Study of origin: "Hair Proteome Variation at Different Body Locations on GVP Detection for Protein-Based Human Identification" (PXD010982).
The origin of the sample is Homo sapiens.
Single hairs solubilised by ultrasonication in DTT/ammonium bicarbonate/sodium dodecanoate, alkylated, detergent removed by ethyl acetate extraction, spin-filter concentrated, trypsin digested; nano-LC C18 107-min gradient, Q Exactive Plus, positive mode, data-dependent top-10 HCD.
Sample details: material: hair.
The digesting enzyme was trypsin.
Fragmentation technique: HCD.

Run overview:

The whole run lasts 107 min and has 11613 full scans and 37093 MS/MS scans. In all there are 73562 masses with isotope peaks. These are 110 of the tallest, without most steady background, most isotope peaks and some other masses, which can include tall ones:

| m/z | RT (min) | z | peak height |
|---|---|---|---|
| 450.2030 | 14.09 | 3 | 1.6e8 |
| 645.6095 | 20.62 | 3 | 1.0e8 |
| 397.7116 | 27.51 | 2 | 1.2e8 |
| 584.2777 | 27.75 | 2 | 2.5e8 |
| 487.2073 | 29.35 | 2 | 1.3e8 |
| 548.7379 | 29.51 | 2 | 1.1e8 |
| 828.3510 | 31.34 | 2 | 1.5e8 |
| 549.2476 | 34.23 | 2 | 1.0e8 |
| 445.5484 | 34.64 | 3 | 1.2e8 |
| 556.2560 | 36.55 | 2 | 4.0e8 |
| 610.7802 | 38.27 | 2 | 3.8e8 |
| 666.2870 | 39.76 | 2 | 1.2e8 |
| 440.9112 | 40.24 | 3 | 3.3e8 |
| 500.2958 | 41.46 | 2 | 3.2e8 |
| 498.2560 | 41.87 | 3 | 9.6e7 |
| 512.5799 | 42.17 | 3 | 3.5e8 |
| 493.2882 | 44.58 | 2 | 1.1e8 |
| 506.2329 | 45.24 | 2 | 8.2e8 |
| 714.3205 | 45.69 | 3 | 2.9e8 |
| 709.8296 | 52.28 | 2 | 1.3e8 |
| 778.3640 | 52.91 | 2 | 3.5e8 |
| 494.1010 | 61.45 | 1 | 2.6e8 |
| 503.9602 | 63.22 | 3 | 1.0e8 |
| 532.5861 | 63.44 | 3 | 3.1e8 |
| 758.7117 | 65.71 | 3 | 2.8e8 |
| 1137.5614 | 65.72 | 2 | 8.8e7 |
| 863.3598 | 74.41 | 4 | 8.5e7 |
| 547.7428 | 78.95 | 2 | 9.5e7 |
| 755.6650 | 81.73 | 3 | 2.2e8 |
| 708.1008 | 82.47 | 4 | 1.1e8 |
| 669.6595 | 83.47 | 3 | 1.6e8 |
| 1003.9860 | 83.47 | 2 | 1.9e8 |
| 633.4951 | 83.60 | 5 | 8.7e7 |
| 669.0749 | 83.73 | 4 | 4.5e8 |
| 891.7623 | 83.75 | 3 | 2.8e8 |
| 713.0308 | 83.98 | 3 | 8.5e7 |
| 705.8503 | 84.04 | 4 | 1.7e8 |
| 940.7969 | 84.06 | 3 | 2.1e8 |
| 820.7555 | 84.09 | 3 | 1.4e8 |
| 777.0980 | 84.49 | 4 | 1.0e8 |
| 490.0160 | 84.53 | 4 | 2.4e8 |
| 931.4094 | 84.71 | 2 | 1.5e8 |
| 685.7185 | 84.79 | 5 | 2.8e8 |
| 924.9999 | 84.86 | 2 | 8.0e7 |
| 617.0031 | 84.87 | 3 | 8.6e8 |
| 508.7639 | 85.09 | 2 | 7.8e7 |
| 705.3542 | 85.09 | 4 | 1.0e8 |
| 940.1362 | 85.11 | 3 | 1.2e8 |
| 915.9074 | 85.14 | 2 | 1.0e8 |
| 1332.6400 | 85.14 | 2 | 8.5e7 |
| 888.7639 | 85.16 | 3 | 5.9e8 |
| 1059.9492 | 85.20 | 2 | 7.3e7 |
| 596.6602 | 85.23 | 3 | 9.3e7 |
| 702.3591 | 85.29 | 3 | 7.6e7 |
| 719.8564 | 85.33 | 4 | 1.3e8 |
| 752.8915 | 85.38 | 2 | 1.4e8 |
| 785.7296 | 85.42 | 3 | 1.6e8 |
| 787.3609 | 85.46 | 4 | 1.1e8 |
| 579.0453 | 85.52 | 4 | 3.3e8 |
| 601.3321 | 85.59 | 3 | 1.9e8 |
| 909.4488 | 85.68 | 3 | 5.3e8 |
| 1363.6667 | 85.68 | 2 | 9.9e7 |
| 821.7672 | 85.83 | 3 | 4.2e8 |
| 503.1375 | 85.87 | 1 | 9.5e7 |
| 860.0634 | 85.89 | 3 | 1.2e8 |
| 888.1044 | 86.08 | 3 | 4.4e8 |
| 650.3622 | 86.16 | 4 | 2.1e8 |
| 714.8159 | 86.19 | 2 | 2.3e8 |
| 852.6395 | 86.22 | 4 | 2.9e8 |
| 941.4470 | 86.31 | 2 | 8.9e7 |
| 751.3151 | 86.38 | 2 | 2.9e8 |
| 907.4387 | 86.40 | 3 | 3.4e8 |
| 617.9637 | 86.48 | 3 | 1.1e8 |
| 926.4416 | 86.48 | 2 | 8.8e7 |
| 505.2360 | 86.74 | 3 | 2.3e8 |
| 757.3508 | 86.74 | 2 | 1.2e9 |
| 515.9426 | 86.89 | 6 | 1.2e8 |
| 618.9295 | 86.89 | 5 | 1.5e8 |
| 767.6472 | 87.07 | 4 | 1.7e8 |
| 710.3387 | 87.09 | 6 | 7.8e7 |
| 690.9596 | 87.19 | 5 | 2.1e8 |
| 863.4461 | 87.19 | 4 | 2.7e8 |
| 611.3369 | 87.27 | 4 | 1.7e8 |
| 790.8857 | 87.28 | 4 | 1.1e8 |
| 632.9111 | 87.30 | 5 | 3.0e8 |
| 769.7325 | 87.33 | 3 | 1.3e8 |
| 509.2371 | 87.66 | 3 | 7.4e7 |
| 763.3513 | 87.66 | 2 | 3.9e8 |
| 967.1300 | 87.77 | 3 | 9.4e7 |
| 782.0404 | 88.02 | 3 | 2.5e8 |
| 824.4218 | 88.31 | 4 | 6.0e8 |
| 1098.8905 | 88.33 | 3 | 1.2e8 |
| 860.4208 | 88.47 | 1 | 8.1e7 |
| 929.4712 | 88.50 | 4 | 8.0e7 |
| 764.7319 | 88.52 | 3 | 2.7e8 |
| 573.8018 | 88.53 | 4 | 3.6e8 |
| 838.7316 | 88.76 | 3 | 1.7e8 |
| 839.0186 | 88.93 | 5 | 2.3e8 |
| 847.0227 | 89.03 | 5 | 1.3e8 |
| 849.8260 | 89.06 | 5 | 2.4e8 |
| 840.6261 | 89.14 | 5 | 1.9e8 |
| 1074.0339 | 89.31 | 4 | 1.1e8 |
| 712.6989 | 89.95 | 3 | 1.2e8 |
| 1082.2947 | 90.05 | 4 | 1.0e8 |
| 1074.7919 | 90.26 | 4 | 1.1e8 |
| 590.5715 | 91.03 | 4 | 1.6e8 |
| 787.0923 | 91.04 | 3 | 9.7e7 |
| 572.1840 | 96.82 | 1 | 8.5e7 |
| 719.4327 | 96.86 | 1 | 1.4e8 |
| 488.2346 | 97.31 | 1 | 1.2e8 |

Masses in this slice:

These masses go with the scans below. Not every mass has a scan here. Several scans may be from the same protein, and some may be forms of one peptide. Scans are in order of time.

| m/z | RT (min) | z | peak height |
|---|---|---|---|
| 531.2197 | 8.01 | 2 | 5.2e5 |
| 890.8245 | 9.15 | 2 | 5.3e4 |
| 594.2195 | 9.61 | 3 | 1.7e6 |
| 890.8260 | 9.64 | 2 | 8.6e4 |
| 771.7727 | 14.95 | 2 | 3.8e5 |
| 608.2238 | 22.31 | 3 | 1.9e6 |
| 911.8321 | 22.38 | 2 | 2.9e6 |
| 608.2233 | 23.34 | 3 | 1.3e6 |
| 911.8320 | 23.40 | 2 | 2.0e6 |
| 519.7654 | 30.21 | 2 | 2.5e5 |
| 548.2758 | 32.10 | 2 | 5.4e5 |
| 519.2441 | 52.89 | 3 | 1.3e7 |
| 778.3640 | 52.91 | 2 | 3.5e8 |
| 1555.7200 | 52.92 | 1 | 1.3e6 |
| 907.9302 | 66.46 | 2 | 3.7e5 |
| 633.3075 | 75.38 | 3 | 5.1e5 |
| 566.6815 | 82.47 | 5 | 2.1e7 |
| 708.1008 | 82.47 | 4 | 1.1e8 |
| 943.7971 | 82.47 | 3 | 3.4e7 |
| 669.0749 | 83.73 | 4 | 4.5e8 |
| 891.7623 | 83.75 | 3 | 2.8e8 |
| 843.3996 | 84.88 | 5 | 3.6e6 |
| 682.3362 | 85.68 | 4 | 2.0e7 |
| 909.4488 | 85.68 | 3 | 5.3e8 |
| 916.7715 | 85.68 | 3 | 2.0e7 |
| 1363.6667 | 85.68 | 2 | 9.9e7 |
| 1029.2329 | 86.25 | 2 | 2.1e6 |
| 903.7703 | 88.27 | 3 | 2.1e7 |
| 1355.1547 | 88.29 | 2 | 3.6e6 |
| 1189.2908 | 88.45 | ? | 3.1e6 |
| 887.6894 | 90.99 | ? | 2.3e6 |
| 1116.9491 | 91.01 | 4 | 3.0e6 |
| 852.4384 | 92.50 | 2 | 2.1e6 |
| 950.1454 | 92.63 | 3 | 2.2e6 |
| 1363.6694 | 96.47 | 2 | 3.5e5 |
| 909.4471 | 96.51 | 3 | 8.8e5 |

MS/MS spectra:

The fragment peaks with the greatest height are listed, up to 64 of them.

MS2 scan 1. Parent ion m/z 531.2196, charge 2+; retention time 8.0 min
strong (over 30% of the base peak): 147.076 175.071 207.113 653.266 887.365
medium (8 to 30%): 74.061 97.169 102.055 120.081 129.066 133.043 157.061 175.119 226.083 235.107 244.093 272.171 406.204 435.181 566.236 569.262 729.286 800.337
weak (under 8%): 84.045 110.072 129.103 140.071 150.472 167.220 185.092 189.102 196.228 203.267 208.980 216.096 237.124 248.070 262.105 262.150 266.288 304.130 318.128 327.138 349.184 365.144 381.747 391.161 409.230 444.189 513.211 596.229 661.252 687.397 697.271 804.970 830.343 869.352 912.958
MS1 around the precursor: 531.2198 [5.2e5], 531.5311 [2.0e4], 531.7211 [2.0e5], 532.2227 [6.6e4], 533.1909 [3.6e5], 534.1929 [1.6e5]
Fragment ions: 175.119: y1 +R; 262.150: y2 +S; 349.184: y3 +S; 406.204: y4 +G; 566.236: y5 +C[+57.0215]; 653.266: y6 +S; 327.138: y6^2+; 800.337: y7 +F; 887.365: y8 +S; 444.189: y8^2+; 175.071: b2 +SS; 262.105: b3 +S; 318.128: y6-H2O^2+; 869.352: y8-H2O; 435.181: y8-H2O^2+; 157.061: b2-H2O; 244.093: b3-H2O; 391.161: b4-H2O; 147.076: a2; 207.113: internal SF-CO; 235.107: internal SF; 248.070: internal SC[+57.0215]; 120.081: immonium F; 133.043: immonium C(cam)
Top candidate: SSSFSC[+57.0215]GSSR [99%]
Source protein: Keratin, type II cuticular Hb5 (KRT85, P78386) (or a close relative)

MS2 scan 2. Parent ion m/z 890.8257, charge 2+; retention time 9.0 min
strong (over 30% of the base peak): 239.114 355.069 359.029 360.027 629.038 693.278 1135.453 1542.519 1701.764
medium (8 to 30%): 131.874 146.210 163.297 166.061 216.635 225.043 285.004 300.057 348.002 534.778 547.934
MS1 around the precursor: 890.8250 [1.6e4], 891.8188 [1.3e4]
Fragment ions: 693.278: y5; 1135.453: y9; 1542.519: y12 +C[+57.0215]C[+57.0215]S; 239.114: b2 +TH
Top candidate: THC[+57.0215]C[+57.0215]SPGC[+57.0215]QPTC[+57.0215]C[+57.0215]R [60%]
Source protein: Keratin-associated protein 9-6 (KRTAP9-6, A8MVA2) (or a close relative), if the peptide is right

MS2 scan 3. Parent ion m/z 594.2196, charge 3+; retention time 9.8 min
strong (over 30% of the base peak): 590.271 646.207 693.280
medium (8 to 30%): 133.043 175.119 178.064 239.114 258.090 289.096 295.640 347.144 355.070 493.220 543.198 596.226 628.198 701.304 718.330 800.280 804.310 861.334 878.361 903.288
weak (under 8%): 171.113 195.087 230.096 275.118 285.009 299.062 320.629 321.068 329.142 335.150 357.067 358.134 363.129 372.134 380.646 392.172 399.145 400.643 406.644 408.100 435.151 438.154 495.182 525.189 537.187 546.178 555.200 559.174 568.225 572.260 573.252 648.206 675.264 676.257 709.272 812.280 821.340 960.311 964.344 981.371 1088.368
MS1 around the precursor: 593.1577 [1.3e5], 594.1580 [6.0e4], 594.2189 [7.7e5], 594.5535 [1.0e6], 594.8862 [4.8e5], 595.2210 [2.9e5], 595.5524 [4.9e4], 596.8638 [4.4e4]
Fragment ions: 175.119: y1 +R; 335.150: y2 +C[+57.0215]; 495.182: y3 +C[+57.0215]; 596.226: y4 +T; 693.280: y5 +P; 347.144: y5^2+; 821.340: y6 +Q; 981.371: y7 +C[+57.0215]; 568.225: y9^2+ +PG; 239.114: b2 +TH; 399.145: b3 +C[+57.0215]; 559.174: b4 +C[+57.0215]; 646.207: b5 +S; 372.134: b6^2+ +P; 800.280: b7 +G; 400.643: b7^2+; 960.311: b8 +C[+57.0215]; 1088.368: b9 +Q; 675.264: y5-H2O; 676.257: y5-NH3; 804.310: y6-NH3; 964.344: y7-NH3; 628.198: b5-H2O; 363.129: b6-H2O^2+; 289.096: internal C[+57.0215]Q; 321.068: internal C[+57.0215]C[+57.0215]; 408.100: internal C[+57.0215]C[+57.0215]S; 133.043: immonium C(cam)
Top candidate: THC[+57.0215]C[+57.0215]SPGC[+57.0215]QPTC[+57.0215]C[+57.0215]R [99%]
Source protein: Keratin-associated protein 9-6 (KRTAP9-6, A8MVA2) (or a close relative)

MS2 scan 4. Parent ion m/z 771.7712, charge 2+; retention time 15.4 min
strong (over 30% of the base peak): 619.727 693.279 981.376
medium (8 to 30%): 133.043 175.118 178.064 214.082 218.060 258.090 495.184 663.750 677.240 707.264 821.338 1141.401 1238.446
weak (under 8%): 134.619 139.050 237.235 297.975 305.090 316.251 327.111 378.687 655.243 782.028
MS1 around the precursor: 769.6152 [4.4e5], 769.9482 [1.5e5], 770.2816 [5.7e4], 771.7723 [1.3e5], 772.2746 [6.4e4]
Compared with scan 3, this peptide measures about 238.11 Da lighter. Recurring here: that scan's y1, y3, y5, y6 and y7.
Fragment ions: 175.118: y1 +R; 495.184: y3 +C[+57.0215]C[+57.0215]; 693.279: y5 +PT; 821.338: y6 +Q; 981.376: y7 +C[+57.0215]; 133.043: a1; 218.060: internal GC[+57.0215]
Top candidate: C[+57.0215]C[+57.0215]SPGC[+57.0215]QPTC[+57.0215]C[+57.0215]R [90%]
Source protein: Keratin-associated protein 9-6 (KRTAP9-6, A8MVA2) (or a close relative)

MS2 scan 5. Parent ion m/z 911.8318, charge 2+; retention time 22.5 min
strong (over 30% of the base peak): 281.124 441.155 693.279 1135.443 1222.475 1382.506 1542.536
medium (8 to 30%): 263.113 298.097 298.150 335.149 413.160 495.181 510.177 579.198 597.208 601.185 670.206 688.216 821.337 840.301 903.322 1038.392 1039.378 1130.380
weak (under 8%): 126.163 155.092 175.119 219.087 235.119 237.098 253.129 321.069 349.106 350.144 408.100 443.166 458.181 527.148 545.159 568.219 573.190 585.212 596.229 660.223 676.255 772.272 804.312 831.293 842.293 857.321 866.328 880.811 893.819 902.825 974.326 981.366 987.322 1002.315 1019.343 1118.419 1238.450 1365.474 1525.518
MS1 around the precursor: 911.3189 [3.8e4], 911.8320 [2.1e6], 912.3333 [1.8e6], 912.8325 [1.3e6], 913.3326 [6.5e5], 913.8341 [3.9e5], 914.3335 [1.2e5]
Relative to scan 3, this peptide measures about 42.01 Da heavier. The peaks in common include scan 3's y1, y2, y3, y4, y5, y6, y7 and y9^2+. Shifted by that mass: that scan's b2 to 281.124, b3 to 441.155, b4 to 601.185, b5 to 688.216, b7 to 842.293.
Fragment ions: 175.119: y1 +R; 335.149: y2 +C[+57.0215]; 495.181: y3 +C[+57.0215]; 596.229: y4 +T; 693.279: y5 +P; 821.337: y6 +Q; 981.366: y7 +C[+57.0215]; 1038.392: y8 +G; 1135.443: y9 +P; 568.219: y9^2+; 1222.475: y10 +S; 1382.506: y11 +C[+57.0215]; 1542.536: y12 +C[+57.0215]; 840.301: y13^2+ +H; 281.124: b2 +[+42.0106]-TH; 441.155: b3 +C[+57.0215]; 601.185: b4 +C[+57.0215]; 688.216: b5 +S; 842.293: b7 +PG; 1002.315: b8 +C[+57.0215]; 1130.380: b9 +Q; 579.198: y4-NH3; 676.255: y5-NH3; 804.312: y6-NH3; 1118.419: y9-NH3; 1365.474: y11-NH3; 1525.518: y12-NH3; 831.293: y13-H2O^2+; 263.113: b2-H2O; 670.206: b5-H2O; 253.129: a2; 413.160: a3; 573.190: a4; 660.223: a5; 974.326: a8; 902.825: precursor-H2O^2+; 903.322: precursor-NH3^2+; 298.097: internal HC[+57.0215]; 321.069: internal C[+57.0215]C[+57.0215]; 408.100: internal C[+57.0215]C[+57.0215]S; 545.159: internal HC[+57.0215]C[+57.0215]S
Top candidate: [+42.0106]-THC[+57.0215]C[+57.0215]SPGC[+57.0215]QPTC[+57.0215]C[+57.0215]R [99%]
Source protein: Keratin-associated protein 9-6 (KRTAP9-6, A8MVA2) (or a close relative)

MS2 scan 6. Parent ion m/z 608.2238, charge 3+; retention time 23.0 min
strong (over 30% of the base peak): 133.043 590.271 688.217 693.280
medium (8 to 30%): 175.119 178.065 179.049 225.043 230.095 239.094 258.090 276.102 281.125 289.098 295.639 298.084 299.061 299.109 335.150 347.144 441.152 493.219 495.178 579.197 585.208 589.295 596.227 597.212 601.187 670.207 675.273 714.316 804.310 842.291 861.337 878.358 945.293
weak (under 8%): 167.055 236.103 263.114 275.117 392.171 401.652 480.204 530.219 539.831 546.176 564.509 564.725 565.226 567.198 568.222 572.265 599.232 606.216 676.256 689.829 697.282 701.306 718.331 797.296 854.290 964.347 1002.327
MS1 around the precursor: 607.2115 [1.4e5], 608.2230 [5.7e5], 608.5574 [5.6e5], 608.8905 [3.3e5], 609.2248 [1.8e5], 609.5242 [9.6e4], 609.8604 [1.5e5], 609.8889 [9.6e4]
The same neutral mass as scan 5, in a different charge state. The peaks in common include that scan's b7, b8, y1, y2, y3, y4, y5 and y9^2+.
Fragment ions: 175.119: y1 +R; 335.150: y2 +C[+57.0215]; 495.178: y3 +C[+57.0215]; 596.227: y4 +T; 693.280: y5 +P; 347.144: y5^2+; 568.222: y9^2+; 281.125: b2 +[+42.0106]-TH; 441.152: b3 +C[+57.0215]; 601.187: b4 +C[+57.0215]; 688.217: b5 +S; 842.291: b7 +PG; 1002.327: b8 +C[+57.0215]; 579.197: y4-NH3; 675.273: y5-H2O; 676.256: y5-NH3; 804.310: y6-NH3; 964.347: y7-NH3; 263.114: b2-H2O; 670.207: b5-H2O; 289.098: internal C[+57.0215]Q; 133.043: immonium C(cam)
Top candidate: [+42.0106]-THC[+57.0215]C[+57.0215]SPGC[+57.0215]QPTC[+57.0215]C[+57.0215]R [99%]
Source protein: Keratin-associated protein 9-6 (KRTAP9-6, A8MVA2) (or a close relative)

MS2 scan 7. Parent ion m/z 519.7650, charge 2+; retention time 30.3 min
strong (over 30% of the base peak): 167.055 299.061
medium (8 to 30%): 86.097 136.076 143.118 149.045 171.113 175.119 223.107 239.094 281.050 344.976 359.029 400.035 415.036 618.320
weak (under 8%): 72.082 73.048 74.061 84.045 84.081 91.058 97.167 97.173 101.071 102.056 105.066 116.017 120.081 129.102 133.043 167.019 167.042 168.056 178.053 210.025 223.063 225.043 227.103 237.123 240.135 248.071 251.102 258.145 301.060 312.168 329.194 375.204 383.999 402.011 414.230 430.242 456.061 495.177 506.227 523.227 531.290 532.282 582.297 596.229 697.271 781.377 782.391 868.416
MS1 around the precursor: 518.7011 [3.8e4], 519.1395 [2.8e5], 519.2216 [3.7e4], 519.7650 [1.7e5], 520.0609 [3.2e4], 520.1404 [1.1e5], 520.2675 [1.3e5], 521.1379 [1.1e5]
Fragment ions: 175.119: y1 +R; 329.194: y3 +PG; 430.242: y4 +T; 531.290: y5 +T; 618.320: y6 +S; 781.377: y7 +Y; 868.416: y8 +S; 171.113: b2 +GL; 258.145: b3 +S; 312.168: y3-NH3; 240.135: b3-H2O; 143.118: a2; 74.061: immonium T; 86.097: immonium L/I; 136.076: immonium Y
Top candidate: GLSYSTTPGR [99%]
Source protein: Keratin, type II cuticular Hb5 (KRT85, P78386) (or a close relative)

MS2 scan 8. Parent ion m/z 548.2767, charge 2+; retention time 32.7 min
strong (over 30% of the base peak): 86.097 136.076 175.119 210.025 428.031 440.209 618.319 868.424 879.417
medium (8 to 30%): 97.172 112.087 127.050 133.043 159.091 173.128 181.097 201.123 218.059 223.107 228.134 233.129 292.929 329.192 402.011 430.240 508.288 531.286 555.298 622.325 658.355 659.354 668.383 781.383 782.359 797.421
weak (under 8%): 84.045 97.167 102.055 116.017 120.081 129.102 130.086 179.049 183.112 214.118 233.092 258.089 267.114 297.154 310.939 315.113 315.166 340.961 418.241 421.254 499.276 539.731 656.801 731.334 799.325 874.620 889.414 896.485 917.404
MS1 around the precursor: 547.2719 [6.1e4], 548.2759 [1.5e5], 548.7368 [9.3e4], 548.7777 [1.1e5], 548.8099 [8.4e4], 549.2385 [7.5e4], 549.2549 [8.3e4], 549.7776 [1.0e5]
Relative to scan 7, the neutral mass is about 57.02 Da heavier. Recurring here: scan 7's y1, y3, y4, y5, y6 and y7. Moved by the same mass: scan 7's b2 to 228.134 (b3 here), b3 to 315.166 (b4 here).
Fragment ions: 175.119: y1 +R; 329.192: y3 +PG; 430.240: y4 +T; 531.286: y5 +T; 618.319: y6 +S; 781.383: y7 +Y; 228.134: b3 +GGL; 315.166: b4 +S; 297.154: b4-H2O; 86.097: immonium L/I; 112.087: immonium R-NH3; 136.076: immonium Y
Top candidate: GGLSYSTTPGR [99%]
Source protein: Keratin, type II cuticular Hb5 (KRT85, P78386) (or a close relative)

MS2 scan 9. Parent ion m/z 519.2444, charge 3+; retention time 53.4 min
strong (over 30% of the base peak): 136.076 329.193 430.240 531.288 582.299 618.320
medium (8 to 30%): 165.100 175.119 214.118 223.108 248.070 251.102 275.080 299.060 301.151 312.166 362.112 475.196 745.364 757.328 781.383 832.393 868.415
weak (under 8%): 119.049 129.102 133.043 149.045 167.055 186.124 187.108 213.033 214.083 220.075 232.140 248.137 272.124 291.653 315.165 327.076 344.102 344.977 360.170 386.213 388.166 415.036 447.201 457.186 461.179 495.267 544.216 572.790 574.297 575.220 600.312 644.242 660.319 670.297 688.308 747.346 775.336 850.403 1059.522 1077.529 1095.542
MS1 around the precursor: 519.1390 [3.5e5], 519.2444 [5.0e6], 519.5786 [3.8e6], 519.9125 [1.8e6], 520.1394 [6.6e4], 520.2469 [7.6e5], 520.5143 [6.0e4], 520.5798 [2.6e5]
Against scan 8, the neutral mass is about 460.17 Da heavier. Recurring here: that scan's y1, y3, y4, y5, y6 and y7. Moved by the same mass: scan 8's b3 to 688.308 (b8 here), b4 to 775.336 (b9 here).
Fragment ions: 175.119: y1 +R; 232.140: y2 +G; 329.193: y3 +P; 165.100: y3^2+; 430.240: y4 +T; 531.288: y5 +T; 618.320: y6 +S; 781.383: y7 +Y; 868.415: y8 +S; 1095.542: y11 +GGL; 214.118: b3 +GGV; 301.151: b4 +S; 461.179: b5 +C[+57.0215]; 575.220: b7 +GG; 688.308: b8 +L; 775.336: b9 +S; 312.166: y3-NH3; 600.312: y6-H2O; 850.403: y8-H2O; 1077.529: y11-H2O; 670.297: b8-H2O; 757.328: b9-H2O; 186.124: a3; 747.346: a9; 187.108: internal VS; 220.075: internal SC[+57.0215]-CO; 223.108: internal SY-CO; 248.070: internal SC[+57.0215]; 251.102: internal SY; 275.080: internal C[+57.0215]GG; 315.165: internal GGLS; 362.112: internal SC[+57.0215]GG; 388.166: internal C[+57.0215]GGL; 133.043: immonium C(cam); 136.076: immonium Y
Top candidate: GGVSC[+57.0215]GGLSYSTTPGR [99%]
Source protein: Keratin, type II cuticular Hb5 (KRT85, P78386) (or a close relative)

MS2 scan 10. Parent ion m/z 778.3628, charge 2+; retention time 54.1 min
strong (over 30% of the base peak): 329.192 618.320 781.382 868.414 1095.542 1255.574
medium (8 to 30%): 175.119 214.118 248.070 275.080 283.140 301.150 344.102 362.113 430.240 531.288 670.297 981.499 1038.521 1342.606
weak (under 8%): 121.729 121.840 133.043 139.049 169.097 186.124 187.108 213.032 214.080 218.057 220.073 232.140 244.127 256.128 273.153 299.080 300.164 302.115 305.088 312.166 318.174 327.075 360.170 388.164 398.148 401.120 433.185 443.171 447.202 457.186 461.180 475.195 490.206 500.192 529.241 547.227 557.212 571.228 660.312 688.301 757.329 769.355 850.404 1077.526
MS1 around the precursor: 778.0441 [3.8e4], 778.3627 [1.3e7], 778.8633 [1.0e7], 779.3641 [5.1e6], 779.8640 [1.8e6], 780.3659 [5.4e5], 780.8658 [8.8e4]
The same neutral mass as scan 9, at another charge. Recurring here: that scan's y2, y3, y4, y5, y6, y7, y8 and y11.
Fragment ions: 175.119: y1 +R; 232.140: y2 +G; 329.192: y3 +P; 430.240: y4 +T; 531.288: y5 +T; 618.320: y6 +S; 781.382: y7 +Y; 868.414: y8 +S; 981.499: y9 +L; 1038.521: y10 +G; 1095.542: y11 +G; 1255.574: y12 +C[+57.0215]; 1342.606: y13 +S; 214.118: b3 +GGV; 301.150: b4 +S; 461.180: b5 +C[+57.0215]; 688.301: b8 +GGL; 312.166: y3-NH3; 850.404: y8-H2O; 1077.526: y11-H2O; 283.140: b4-H2O; 443.171: b5-H2O; 500.192: b6-H2O; 557.212: b7-H2O; 670.297: b8-H2O; 757.329: b9-H2O; 186.124: a3; 273.153: a4; 433.185: a5; 660.312: a8; 769.355: precursor-H2O^2+; 169.097: internal VS-H2O; 187.108: internal VS; 218.057: internal C[+57.0215]G; 220.073: internal SC[+57.0215]-CO; 244.127: internal GVS; 248.070: internal SC[+57.0215]; 256.128: internal TPG; 275.080: internal C[+57.0215]GG; 305.088: internal SC[+57.0215]G; 362.113: internal SC[+57.0215]GG; 388.164: internal C[+57.0215]GGL; 133.043: immonium C(cam)
Top candidate: GGVSC[+57.0215]GGLSYSTTPGR [99%]
Source protein: Keratin, type II cuticular Hb5 (KRT85, P78386) (or a close relative)

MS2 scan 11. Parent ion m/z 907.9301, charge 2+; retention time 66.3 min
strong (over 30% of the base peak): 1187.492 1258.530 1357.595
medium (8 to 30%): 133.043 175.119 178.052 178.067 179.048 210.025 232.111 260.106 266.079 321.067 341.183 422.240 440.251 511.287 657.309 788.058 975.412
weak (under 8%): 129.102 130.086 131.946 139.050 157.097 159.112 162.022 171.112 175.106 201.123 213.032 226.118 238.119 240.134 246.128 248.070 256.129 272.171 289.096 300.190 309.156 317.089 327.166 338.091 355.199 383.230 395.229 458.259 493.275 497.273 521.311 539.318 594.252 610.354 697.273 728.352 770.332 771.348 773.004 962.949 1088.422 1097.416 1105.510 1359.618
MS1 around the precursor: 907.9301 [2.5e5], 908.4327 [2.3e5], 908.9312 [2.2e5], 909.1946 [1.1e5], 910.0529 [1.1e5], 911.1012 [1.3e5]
Fragment ions: 175.119: y1 +R; 272.171: y2 +P; 657.309: y5 +PC[+57.0215]Q; 728.352: y6 +A; 975.412: y8 +SC[+57.0215]; 1187.492: y10 +PD; 594.252: y10^2+; 1258.530: y11 +A; 1357.595: y12 +V; 458.259: b5; 240.134: b3-H2O; 341.183: b4-H2O; 440.251: b5-H2O; 539.318: b6-H2O; 610.354: b7-H2O; 171.112: internal VA; 201.123: internal SI; 226.118: internal QP; 248.070: internal SC[+57.0215]; 289.096: internal C[+57.0215]Q; 300.190: internal TVV; 133.043: immonium C(cam)
Top candidate: GSITVVAPDSC[+57.0215]APC[+57.0215]QPR [99%]
Source protein: Keratin, type II cuticular Hb5 (KRT85, P78386) (or a close relative)

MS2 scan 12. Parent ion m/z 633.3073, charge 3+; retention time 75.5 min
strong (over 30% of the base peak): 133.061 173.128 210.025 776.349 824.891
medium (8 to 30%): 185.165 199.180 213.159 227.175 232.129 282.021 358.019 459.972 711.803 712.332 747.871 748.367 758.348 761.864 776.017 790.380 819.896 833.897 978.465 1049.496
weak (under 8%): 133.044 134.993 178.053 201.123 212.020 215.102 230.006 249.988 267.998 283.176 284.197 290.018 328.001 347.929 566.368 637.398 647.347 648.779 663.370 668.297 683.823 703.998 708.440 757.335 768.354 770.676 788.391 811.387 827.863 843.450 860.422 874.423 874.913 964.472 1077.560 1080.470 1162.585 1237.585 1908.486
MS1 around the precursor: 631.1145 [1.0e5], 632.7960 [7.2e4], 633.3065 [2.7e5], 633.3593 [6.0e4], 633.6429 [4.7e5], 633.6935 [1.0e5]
Fragment ions: 133.061: y1 +N; 232.129: y2 +V; 227.175: b2 +LL; 964.472: b8; 1077.560: b9 +L; 1237.585: b10 +C[+57.0215]; 683.823: b11^2+ +E; 712.332: b12^2+ +G; 761.864: b13^2+ +V; 790.380: b14^2+ +G; 833.897: b15^2+ +S; 215.102: y2-NH3; 827.863: y15-NH3^2+; 824.891: b15-H2O^2+; 874.423: b16-H2O^2+; 874.913: b16-NH3^2+; 199.180: a2; 133.044: immonium C(cam)
Top candidate: LLEGEEHRLC[+57.0215]EGVGSVN [99%]
Source protein: Keratin, type II cuticular Hb5 (KRT85, P78386) (or a close relative)

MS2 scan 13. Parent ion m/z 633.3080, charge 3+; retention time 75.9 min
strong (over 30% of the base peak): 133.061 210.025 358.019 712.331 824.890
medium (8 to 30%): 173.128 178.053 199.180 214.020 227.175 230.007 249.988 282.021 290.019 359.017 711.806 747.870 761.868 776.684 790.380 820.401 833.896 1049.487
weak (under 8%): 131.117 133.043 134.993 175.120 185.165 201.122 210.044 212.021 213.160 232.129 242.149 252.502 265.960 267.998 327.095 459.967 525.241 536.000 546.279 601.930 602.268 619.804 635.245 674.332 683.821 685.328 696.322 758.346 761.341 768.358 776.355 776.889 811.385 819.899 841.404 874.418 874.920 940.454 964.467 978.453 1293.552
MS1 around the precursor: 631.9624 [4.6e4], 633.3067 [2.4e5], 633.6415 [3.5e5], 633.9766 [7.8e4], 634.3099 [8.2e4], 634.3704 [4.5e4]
Same precursor as scan 12 and at about the same time. The peaks in common include that scan's b2, b11^2+, b12^2+, b13^2+, b14^2+, b15^2+, y1 and y2.
Fragment ions: 133.061: y1 +N; 232.129: y2 +V; 227.175: b2 +LL; 683.821: b11^2+; 712.331: b12^2+ +G; 761.868: b13^2+ +V; 790.380: b14^2+ +G; 833.896: b15^2+ +S; 824.890: b15-H2O^2+; 874.418: b16-H2O^2+; 874.920: b16-NH3^2+; 199.180: a2; 133.043: immonium C(cam)
Top candidate: LLEGEEHRLC[+57.0215]EGVGSVN [99%]
Source protein: Keratin, type II cuticular Hb5 (KRT85, P78386) (or a close relative)

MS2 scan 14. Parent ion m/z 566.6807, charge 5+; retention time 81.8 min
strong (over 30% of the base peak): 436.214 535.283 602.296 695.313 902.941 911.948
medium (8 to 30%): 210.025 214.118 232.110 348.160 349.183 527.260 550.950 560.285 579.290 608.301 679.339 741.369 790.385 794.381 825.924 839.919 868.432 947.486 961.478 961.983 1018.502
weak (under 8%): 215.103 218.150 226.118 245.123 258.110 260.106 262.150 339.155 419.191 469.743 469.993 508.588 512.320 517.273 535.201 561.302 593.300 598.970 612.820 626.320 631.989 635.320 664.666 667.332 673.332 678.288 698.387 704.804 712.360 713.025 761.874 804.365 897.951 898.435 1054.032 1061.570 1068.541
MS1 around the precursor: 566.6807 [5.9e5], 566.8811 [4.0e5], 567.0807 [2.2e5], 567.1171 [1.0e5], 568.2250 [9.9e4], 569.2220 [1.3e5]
Fragment ions: 262.150: y2 +SR; 349.183: y3 +S; 436.214: y4 +S; 535.283: y5 +V; 695.313: y6 +C[+57.0215]; 348.160: y6^2+; 794.381: y7 +V; 512.320: b4; 698.387: b6 +GE; 761.874: b12^2+; 790.385: b13^2+ +G; 527.260: b13^3+; 839.919: b14^2+ +V; 560.285: b14^3+; 868.432: b15^2+ +G; 579.290: b15^3+; 911.948: b16^2+ +S; 608.301: b16^3+; 961.478: b17^2+ +V; 1018.502: b18^2+ +N; 679.339: b18^3+; 712.360: b19^3+ +V; 245.123: y2-NH3; 419.191: y4-NH3; 517.273: y5-H2O; 678.288: y6-NH3; 339.155: y6-H2O^2+; 902.941: b16-H2O^2+; 214.118: internal VN; 232.110: internal VC[+57.0215]-CO; 260.106: internal VC[+57.0215]; 961.983: b17^2+ M+1
Top candidate: RLLEGEEHRLC[+57.0215]EGVGSVNVC[+57.0215]VSSSR [99%]
Source protein: Keratin, type II cuticular Hb5 (KRT85, P78386) (or a close relative)

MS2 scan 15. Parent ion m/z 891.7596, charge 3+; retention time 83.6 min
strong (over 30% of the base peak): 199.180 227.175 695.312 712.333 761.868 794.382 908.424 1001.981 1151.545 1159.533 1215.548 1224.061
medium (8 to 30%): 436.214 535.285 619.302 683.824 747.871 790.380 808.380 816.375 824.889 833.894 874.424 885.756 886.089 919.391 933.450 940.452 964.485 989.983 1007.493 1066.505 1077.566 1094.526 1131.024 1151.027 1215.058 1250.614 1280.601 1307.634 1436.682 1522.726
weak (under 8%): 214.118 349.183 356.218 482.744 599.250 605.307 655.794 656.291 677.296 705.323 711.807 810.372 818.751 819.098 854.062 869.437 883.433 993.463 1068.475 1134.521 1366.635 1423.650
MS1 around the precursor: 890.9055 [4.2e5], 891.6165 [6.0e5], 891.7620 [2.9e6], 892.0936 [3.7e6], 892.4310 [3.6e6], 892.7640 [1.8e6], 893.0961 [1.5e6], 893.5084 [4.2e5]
Compared with scan 14, the neutral mass is about 156.11 Da lighter. Shared peaks include that scan's y3, y4, y5, y6 and y7. Moved by the same mass, divided by the ion's charge: that scan's b4 to 356.218 (b3 here), b12^2+ to 683.824 (b11^2+ here), b13^2+ to 712.333 (b12^2+ here), b14^2+ to 761.868 (b13^2+ here), b15^2+ to 790.380 (b14^2+ here).
Fragment ions: 349.183: y3 +SSR; 436.214: y4 +S; 535.285: y5 +V; 695.312: y6 +C[+57.0215]; 794.382: y7 +V; 908.424: y8 +N; 1007.493: y9 +V; 1094.526: y10 +S; 1151.545: y11 +G; 1250.614: y12 +V; 1307.634: y13 +G; 1436.682: y14 +E; 933.450: y17^2+ +RLC[+57.0215]; 1001.981: y18^2+ +H; 1066.505: y19^2+ +E; 1131.024: y20^2+ +E; 1159.533: y21^2+ +G; 1224.061: y22^2+ +E; 816.375: y22^3+; 1280.601: y23^2+ +L; 854.062: y23^3+; 227.175: b2 +LL; 356.218: b3 +E; 808.380: b7; 964.485: b8 +R; 482.744: b8^2+; 1077.566: b9 +L; 619.302: b10^2+ +C[+57.0215]; 1366.635: b11 +E; 683.824: b11^2+; 1423.650: b12 +G; 712.333: b12^2+; 1522.726: b13 +V; 761.868: b13^2+; 790.380: b14^2+ +G; 833.894: b15^2+ +S; 883.433: b16^2+ +V; 940.452: b17^2+ +N; 989.983: b18^2+ +V; 677.296: y6-H2O; 1134.521: y11-NH3; 993.463: y18-NH3^2+; 1151.027: y21-NH3^2+; 1215.058: y22-H2O^2+; 1215.548: y22-NH3^2+; 824.889: b15-H2O^2+; 874.424: b16-H2O^2+; 199.180: a2; 885.756: precursor-H2O^3+; 886.089: precursor-NH3^3+; 214.118: internal VN
Top candidate: LLEGEEHRLC[+57.0215]EGVGSVNVC[+57.0215]VSSSR [99%]
Source protein: Keratin, type II cuticular Hb5 (KRT85, P78386) (or a close relative)

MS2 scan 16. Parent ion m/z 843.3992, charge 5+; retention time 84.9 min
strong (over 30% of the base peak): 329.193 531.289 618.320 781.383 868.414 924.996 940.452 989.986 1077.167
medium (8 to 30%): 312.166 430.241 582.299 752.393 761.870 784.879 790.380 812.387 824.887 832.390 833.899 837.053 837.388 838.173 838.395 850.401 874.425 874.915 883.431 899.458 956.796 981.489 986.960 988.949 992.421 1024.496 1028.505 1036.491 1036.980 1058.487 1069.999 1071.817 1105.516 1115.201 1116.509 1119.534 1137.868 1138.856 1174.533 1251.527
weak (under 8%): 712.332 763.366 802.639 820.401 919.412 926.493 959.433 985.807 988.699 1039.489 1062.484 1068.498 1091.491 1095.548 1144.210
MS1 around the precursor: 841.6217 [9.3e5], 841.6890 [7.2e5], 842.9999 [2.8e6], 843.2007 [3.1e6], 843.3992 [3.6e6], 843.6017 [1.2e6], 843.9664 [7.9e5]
Fragment ions: 329.193: y3 +PGR; 430.241: y4 +T; 531.289: y5 +T; 618.320: y6 +S; 781.383: y7 +Y; 868.414: y8 +S; 1095.548: y11 +GGL; 986.960: y20^2+; 1036.491: y21^2+ +V; 1116.509: y22^2+ +C[+57.0215]; 712.332: b12^2+; 761.870: b13^2+ +V; 790.380: b14^2+ +G; 833.899: b15^2+ +S; 883.431: b16^2+ +V; 940.452: b17^2+ +N; 989.986: b18^2+ +V; 1069.999: b19^2+ +C[+57.0215]; 1119.534: b20^2+ +V; 956.796: b27^3+; 985.807: b28^3+ +S; 1077.167: b31^3+ +C[+57.0215]GG; 312.166: y3-NH3; 763.366: y7-H2O; 850.401: y8-H2O; 824.887: b15-H2O^2+; 874.425: b16-H2O^2+; 874.915: b16-NH3^2+
Top candidate: LLEGEEHRLC[+57.0215]EGVGSVNVC[+57.0215]VSSSRGGVSC[+57.0215]GGLSYSTTPGR selected as M+3 [90%]
Source protein: Keratin, type II cuticular Hb5 (KRT85, P78386) (or a close relative)

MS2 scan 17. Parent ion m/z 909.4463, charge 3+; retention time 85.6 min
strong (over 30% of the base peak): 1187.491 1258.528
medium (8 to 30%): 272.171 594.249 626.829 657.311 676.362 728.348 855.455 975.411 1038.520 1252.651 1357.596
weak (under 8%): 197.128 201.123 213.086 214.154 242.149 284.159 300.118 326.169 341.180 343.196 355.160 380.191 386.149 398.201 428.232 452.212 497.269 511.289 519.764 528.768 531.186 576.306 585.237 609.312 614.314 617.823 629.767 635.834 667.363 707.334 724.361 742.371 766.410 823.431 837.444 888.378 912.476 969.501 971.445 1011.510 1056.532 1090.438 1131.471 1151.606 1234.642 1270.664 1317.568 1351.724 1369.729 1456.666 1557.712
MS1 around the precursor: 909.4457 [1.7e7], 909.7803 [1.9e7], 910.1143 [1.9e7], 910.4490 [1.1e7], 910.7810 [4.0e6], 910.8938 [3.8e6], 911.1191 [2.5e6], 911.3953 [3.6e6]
Compared with scan 11, the neutral mass is about 911.47 Da heavier. Recurring here: scan 11's y2, y5, y6, y8, y10, y10^2+, y11 and y12. Moved by the same mass: that scan's b5 to 1369.729 (b15 here).
Fragment ions: 272.171: y2 +PR; 657.311: y5 +PC[+57.0215]Q; 728.348: y6 +A; 888.378: y7 +C[+57.0215]; 975.411: y8 +S; 1090.438: y9 +D; 1187.491: y10 +P; 594.249: y10^2+; 1258.528: y11 +A; 629.767: y11^2+; 1357.596: y12 +V; 1456.666: y13 +V; 1557.712: y14 +T; 242.149: b2 +QI; 343.196: b3 +T; 742.371: b8; 855.455: b9 +I; 912.476: b10 +G; 969.501: b11 +G; 1056.532: b12 +S; 1270.664: b14 +IT; 1369.729: b15 +V; 326.169: b3-NH3; 724.361: b8-H2O; 837.444: b9-H2O; 1038.520: b12-H2O; 1151.606: b13-H2O; 1252.651: b14-H2O; 1351.724: b15-H2O; 214.154: a2; 201.123: internal SI; 213.086: internal PD; 300.118: internal PDS; 386.149: internal PC[+57.0215]Q; 531.186: internal PDSC[+57.0215]A
Top candidate: QITSGPSAIGGSITVVAPDSC[+57.0215]APC[+57.0215]QPR [99%]
Source protein: Keratin, type II cuticular Hb5 (KRT85, P78386) (or a close relative)

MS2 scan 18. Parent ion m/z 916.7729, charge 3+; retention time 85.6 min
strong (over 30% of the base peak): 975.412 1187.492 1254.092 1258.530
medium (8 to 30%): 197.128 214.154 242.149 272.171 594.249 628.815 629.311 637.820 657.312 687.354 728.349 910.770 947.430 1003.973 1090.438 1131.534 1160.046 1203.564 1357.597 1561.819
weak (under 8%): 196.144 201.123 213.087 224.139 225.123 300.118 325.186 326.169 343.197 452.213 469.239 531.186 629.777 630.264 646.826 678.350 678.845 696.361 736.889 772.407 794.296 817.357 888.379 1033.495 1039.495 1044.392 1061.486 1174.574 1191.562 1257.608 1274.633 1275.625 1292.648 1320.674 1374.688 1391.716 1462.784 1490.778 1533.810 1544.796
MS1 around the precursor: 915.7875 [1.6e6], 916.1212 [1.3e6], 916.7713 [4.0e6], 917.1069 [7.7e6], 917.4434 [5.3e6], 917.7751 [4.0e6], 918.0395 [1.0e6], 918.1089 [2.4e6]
Fragment ions: no ion series assigned
Top candidate: no peptide assigned

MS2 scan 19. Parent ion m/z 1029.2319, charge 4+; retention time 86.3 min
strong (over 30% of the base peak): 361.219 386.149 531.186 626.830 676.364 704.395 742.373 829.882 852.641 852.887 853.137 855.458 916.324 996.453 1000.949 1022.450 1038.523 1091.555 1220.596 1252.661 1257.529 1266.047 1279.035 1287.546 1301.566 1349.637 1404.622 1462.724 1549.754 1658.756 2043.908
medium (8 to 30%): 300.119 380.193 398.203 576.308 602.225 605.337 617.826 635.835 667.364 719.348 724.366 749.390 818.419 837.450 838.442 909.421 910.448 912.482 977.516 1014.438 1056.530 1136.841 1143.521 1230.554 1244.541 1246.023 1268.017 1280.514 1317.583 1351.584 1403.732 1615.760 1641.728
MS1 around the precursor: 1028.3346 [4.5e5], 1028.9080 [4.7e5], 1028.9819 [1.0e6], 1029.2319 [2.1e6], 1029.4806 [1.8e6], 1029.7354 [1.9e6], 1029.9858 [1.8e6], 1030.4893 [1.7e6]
Fragment ions: 361.219: y3 +SVR; 742.373: b8; 855.458: b9 +I; 912.482: b10 +G; 1056.530: b12 +GS; 724.366: b8-H2O; 837.450: b9-H2O; 1038.523: b12-H2O; 1252.661: b14-H2O
Top candidate: QITSGPSAIGGSITVVAPDSC[+57.0215]APC[+57.0215]QPRSSSFSC[+57.0215]GSSRSVR selected as M+3 [35%] or QITSGPSAIGGSITVVAPDSC[+57.0215]APC[+57.0215]Q[+0.9840]PRSSSFSC[+57.0215]GSSRSVR selected as M+2 [25%]
Source protein: Keratin, type II cuticular Hb5 (KRT85, P78386) (or a close relative), if the peptide is right

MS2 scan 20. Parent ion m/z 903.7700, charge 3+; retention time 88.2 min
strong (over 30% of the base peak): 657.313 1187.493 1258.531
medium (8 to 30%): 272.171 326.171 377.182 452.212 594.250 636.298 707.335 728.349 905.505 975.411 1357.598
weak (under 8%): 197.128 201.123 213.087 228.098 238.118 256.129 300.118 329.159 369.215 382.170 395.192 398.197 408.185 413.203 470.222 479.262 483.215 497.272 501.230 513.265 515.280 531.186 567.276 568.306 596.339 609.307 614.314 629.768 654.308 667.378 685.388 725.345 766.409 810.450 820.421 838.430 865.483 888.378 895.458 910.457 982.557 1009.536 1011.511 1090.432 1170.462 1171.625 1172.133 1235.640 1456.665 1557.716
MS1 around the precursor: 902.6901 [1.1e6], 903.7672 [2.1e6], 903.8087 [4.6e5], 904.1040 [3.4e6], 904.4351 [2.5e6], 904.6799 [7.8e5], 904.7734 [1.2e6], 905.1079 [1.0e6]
Against scan 17, this peptide measures about 17.03 Da lighter. Shared peaks include that scan's y9, y10, y10^2+, y11, y11^2+, y12, y13 and y14. Shifted by that mass: that scan's b3 to 326.171, b8 to 725.345, b9 to 838.430, b10 to 895.458.
Fragment ions: 272.171: y2 +PR; 657.313: y5 +PC[+57.0215]Q; 329.159: y5^2+; 728.349: y6 +A; 888.378: y7 +C[+57.0215]; 975.411: y8 +S; 1090.432: y9 +D; 1187.493: y10 +P; 594.250: y10^2+; 1258.531: y11 +A; 629.768: y11^2+; 1357.598: y12 +V; 1456.665: y13 +V; 1557.716: y14 +T; 326.171: b3 +[-17.0265]-QIT; 413.203: b4 +S; 470.222: b5 +G; 567.276: b6 +P; 654.308: b7 +S; 725.345: b8 +A; 838.430: b9 +I; 895.458: b10 +G; 1170.462: y10-NH3; 395.192: b4-H2O; 452.212: b5-H2O; 636.298: b7-H2O; 707.335: b8-H2O; 820.421: b9-H2O; 197.128: a2; 201.123: internal SI; 213.087: internal PD; 238.118: internal PSA-H2O; 256.129: internal PSA; 300.118: internal PDS; 369.215: internal PSAI; 531.186: internal PDSC[+57.0215]A
Top candidate: [-17.0265]-QITSGPSAIGGSITVVAPDSC[+57.0215]APC[+57.0215]QPR [99%]
Source protein: Keratin, type II cuticular Hb5 (KRT85, P78386) (or a close relative)

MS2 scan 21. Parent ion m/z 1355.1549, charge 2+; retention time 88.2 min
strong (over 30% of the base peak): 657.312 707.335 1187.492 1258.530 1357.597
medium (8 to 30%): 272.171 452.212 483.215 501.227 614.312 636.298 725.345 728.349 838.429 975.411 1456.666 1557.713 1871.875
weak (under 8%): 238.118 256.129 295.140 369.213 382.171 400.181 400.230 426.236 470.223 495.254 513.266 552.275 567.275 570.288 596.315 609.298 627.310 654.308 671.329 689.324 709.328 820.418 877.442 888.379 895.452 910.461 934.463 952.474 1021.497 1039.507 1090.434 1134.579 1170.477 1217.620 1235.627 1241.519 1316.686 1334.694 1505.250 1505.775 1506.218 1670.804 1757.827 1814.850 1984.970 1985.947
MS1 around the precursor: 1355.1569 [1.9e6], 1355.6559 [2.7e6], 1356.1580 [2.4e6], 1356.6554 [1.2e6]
Same neutral mass as scan 20, at another charge and at about the same time. The peaks in common include scan 20's y7, y8, y9, y10, y11, y12, y13 and y14.
Fragment ions: 272.171: y2 +PR; 400.230: y3 +Q; 657.312: y5 +PC[+57.0215]; 728.349: y6 +A; 888.379: y7 +C[+57.0215]; 975.411: y8 +S; 1090.434: y9 +D; 1187.492: y10 +P; 1258.530: y11 +A; 1357.597: y12 +V; 1456.666: y13 +V; 1557.713: y14 +T; 1670.804: y15 +I; 1757.827: y16 +S; 1814.850: y17 +G; 1871.875: y18 +G; 1984.970: y19 +I; 470.223: b5; 567.275: b6 +P; 654.308: b7 +S; 725.345: b8 +A; 838.429: b9 +I; 895.452: b10 +G; 952.474: b11 +G; 1039.507: b12 +S; 452.212: b5-H2O; 636.298: b7-H2O; 707.335: b8-H2O; 820.418: b9-H2O; 877.442: b10-H2O; 934.463: b11-H2O; 1021.497: b12-H2O; 1134.579: b13-H2O; 1235.627: b14-H2O; 1334.694: b15-H2O; 1505.775: b17-NH3; 238.118: internal PSA-H2O; 256.129: internal PSA; 369.213: internal PSAI; 426.236: internal PSAIG
Top candidate: [-17.0265]-QITSGPSAIGGSITVVAPDSC[+57.0215]APC[+57.0215]QPR [99%]
Source protein: Keratin, type II cuticular Hb5 (KRT85, P78386) (or a close relative)

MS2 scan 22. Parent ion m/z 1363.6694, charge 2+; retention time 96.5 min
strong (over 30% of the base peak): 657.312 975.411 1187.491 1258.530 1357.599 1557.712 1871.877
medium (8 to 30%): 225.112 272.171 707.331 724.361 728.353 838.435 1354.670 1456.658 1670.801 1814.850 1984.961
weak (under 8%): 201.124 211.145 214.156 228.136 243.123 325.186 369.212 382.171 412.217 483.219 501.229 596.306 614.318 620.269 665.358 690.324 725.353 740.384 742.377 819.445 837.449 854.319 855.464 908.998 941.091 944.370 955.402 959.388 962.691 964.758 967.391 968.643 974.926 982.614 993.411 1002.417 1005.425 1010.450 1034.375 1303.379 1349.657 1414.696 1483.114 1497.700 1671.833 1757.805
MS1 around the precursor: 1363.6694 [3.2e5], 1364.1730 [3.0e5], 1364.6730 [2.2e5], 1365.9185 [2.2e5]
The same neutral mass as scan 17, at another charge, but 11 min later. Shared peaks include scan 17's y5, y6, y8, y10, y11, y12, y13 and y14.
Fragment ions: 272.171: y2 +PR; 657.312: y5 +PC[+57.0215]Q; 728.353: y6 +A; 975.411: y8 +SC[+57.0215]; 1187.491: y10 +PD; 1258.530: y11 +A; 1357.599: y12 +V; 1456.658: y13 +V; 1557.712: y14 +T; 1670.801: y15 +I; 1757.805: y16 +S; 1814.850: y17 +G; 1871.877: y18 +G; 1984.961: y19 +I; 742.377: b8; 855.464: b9 +I; 325.186: b3-H2O; 412.217: b4-H2O; 724.361: b8-H2O; 725.353: b8-NH3; 837.449: b9-H2O; 838.435: b9-NH3; 214.156: a2; 1354.670: precursor-H2O^2+; 201.124: internal SI; 228.136: internal IGG; 369.212: internal PSAI
Top candidate: QITSGPSAIGGSITVVAPDSC[+57.0215]APC[+57.0215]QPR [99%]
Source protein: Keratin, type II cuticular Hb5 (KRT85, P78386) (or a close relative)

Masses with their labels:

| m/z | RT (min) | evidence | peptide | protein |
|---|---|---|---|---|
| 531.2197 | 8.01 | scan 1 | SSSFSC[+57.0215]GSSR | KRT85 (or a close relative) |
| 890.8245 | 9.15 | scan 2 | THC[+57.0215]C[+57.0215]SPGC[+57.0215]QPTC[+57.0215]C[+57.0215]R (uncertain) | KRTAP9-6 (or a close relative), if the peptide is right |
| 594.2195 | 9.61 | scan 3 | THC[+57.0215]C[+57.0215]SPGC[+57.0215]QPTC[+57.0215]C[+57.0215]R | KRTAP9-6 (or a close relative) |
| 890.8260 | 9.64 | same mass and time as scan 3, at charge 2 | THC[+57.0215]C[+57.0215]SPGC[+57.0215]QPTC[+57.0215]C[+57.0215]R | KRTAP9-6 (or a close relative) |
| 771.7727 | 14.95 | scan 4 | C[+57.0215]C[+57.0215]SPGC[+57.0215]QPTC[+57.0215]C[+57.0215]R | KRTAP9-6 (or a close relative) |
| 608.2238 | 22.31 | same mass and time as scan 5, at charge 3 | [+42.0106]-THC[+57.0215]C[+57.0215]SPGC[+57.0215]QPTC[+57.0215]C[+57.0215]R | KRTAP9-6 (or a close relative) |
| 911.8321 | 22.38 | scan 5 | [+42.0106]-THC[+57.0215]C[+57.0215]SPGC[+57.0215]QPTC[+57.0215]C[+57.0215]R | KRTAP9-6 (or a close relative) |
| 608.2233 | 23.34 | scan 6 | [+42.0106]-THC[+57.0215]C[+57.0215]SPGC[+57.0215]QPTC[+57.0215]C[+57.0215]R | KRTAP9-6 (or a close relative) |
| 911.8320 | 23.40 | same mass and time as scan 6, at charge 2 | [+42.0106]-THC[+57.0215]C[+57.0215]SPGC[+57.0215]QPTC[+57.0215]C[+57.0215]R | KRTAP9-6 (or a close relative) |
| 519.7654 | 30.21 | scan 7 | GLSYSTTPGR | KRT85 (or a close relative) |
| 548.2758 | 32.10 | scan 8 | GGLSYSTTPGR | KRT85 (or a close relative) |
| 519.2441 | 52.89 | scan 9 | GGVSC[+57.0215]GGLSYSTTPGR | KRT85 (or a close relative) |
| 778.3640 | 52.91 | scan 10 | GGVSC[+57.0215]GGLSYSTTPGR | KRT85 (or a close relative) |
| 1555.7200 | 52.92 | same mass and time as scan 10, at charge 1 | GGVSC[+57.0215]GGLSYSTTPGR | KRT85 (or a close relative) |
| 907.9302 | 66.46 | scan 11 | GSITVVAPDSC[+57.0215]APC[+57.0215]QPR | KRT85 (or a close relative) |
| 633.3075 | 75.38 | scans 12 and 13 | LLEGEEHRLC[+57.0215]EGVGSVN | KRT85 (or a close relative) |
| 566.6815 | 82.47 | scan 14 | RLLEGEEHRLC[+57.0215]EGVGSVNVC[+57.0215]VSSSR | KRT85 (or a close relative) |
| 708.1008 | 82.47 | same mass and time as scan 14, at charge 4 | RLLEGEEHRLC[+57.0215]EGVGSVNVC[+57.0215]VSSSR | KRT85 (or a close relative) |
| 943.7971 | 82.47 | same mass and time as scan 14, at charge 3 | RLLEGEEHRLC[+57.0215]EGVGSVNVC[+57.0215]VSSSR | KRT85 (or a close relative) |
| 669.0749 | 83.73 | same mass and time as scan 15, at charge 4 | LLEGEEHRLC[+57.0215]EGVGSVNVC[+57.0215]VSSSR | KRT85 (or a close relative) |
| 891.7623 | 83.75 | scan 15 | LLEGEEHRLC[+57.0215]EGVGSVNVC[+57.0215]VSSSR | KRT85 (or a close relative) |
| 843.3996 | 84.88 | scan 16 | LLEGEEHRLC[+57.0215]EGVGSVNVC[+57.0215]VSSSRGGVSC[+57.0215]GGLSYSTTPGR selected as M+3 | KRT85 (or a close relative) |
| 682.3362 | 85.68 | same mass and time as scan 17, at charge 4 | QITSGPSAIGGSITVVAPDSC[+57.0215]APC[+57.0215]QPR | KRT85 (or a close relative) |
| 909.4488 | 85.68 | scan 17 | QITSGPSAIGGSITVVAPDSC[+57.0215]APC[+57.0215]QPR | KRT85 (or a close relative) |
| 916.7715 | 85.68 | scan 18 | no label | - |
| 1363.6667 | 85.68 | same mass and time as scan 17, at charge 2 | QITSGPSAIGGSITVVAPDSC[+57.0215]APC[+57.0215]QPR | KRT85 (or a close relative) |
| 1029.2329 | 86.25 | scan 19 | QITSGPSAIGGSITVVAPDSC[+57.0215]APC[+57.0215]QPRSSSFSC[+57.0215]GSSRSVR selected as M+3 (only a guess) | KRT85 (or a close relative), if the peptide is right |
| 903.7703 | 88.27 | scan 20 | [-17.0265]-QITSGPSAIGGSITVVAPDSC[+57.0215]APC[+57.0215]QPR | KRT85 (or a close relative) |
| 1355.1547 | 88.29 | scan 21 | [-17.0265]-QITSGPSAIGGSITVVAPDSC[+57.0215]APC[+57.0215]QPR | KRT85 (or a close relative) |
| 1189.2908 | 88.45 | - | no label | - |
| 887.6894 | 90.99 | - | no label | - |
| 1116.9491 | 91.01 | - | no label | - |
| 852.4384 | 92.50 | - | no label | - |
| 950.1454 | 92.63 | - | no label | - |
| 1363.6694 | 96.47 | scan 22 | QITSGPSAIGGSITVVAPDSC[+57.0215]APC[+57.0215]QPR | KRT85 (or a close relative) |
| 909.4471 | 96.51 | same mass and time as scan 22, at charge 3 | QITSGPSAIGGSITVVAPDSC[+57.0215]APC[+57.0215]QPR | KRT85 (or a close relative) |

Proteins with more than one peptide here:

- Scans 1, 7, 8, 9, 10, 11, 12, 13, 14, 15, 16, 17, 20, 21 and 22: 10 peptides of Keratin, type II cuticular Hb5 (KRT85, P78386). These scans cover residues 425-502 of its 507 residues. Scan 19 may belong here too.
- Scans 3, 4, 5 and 6: 2 peptides of Keratin-associated protein 9-6 (KRTAP9-6, A8MVA2). These scans cover residues 2-15 of its 160 residues. Scan 2 may belong here too.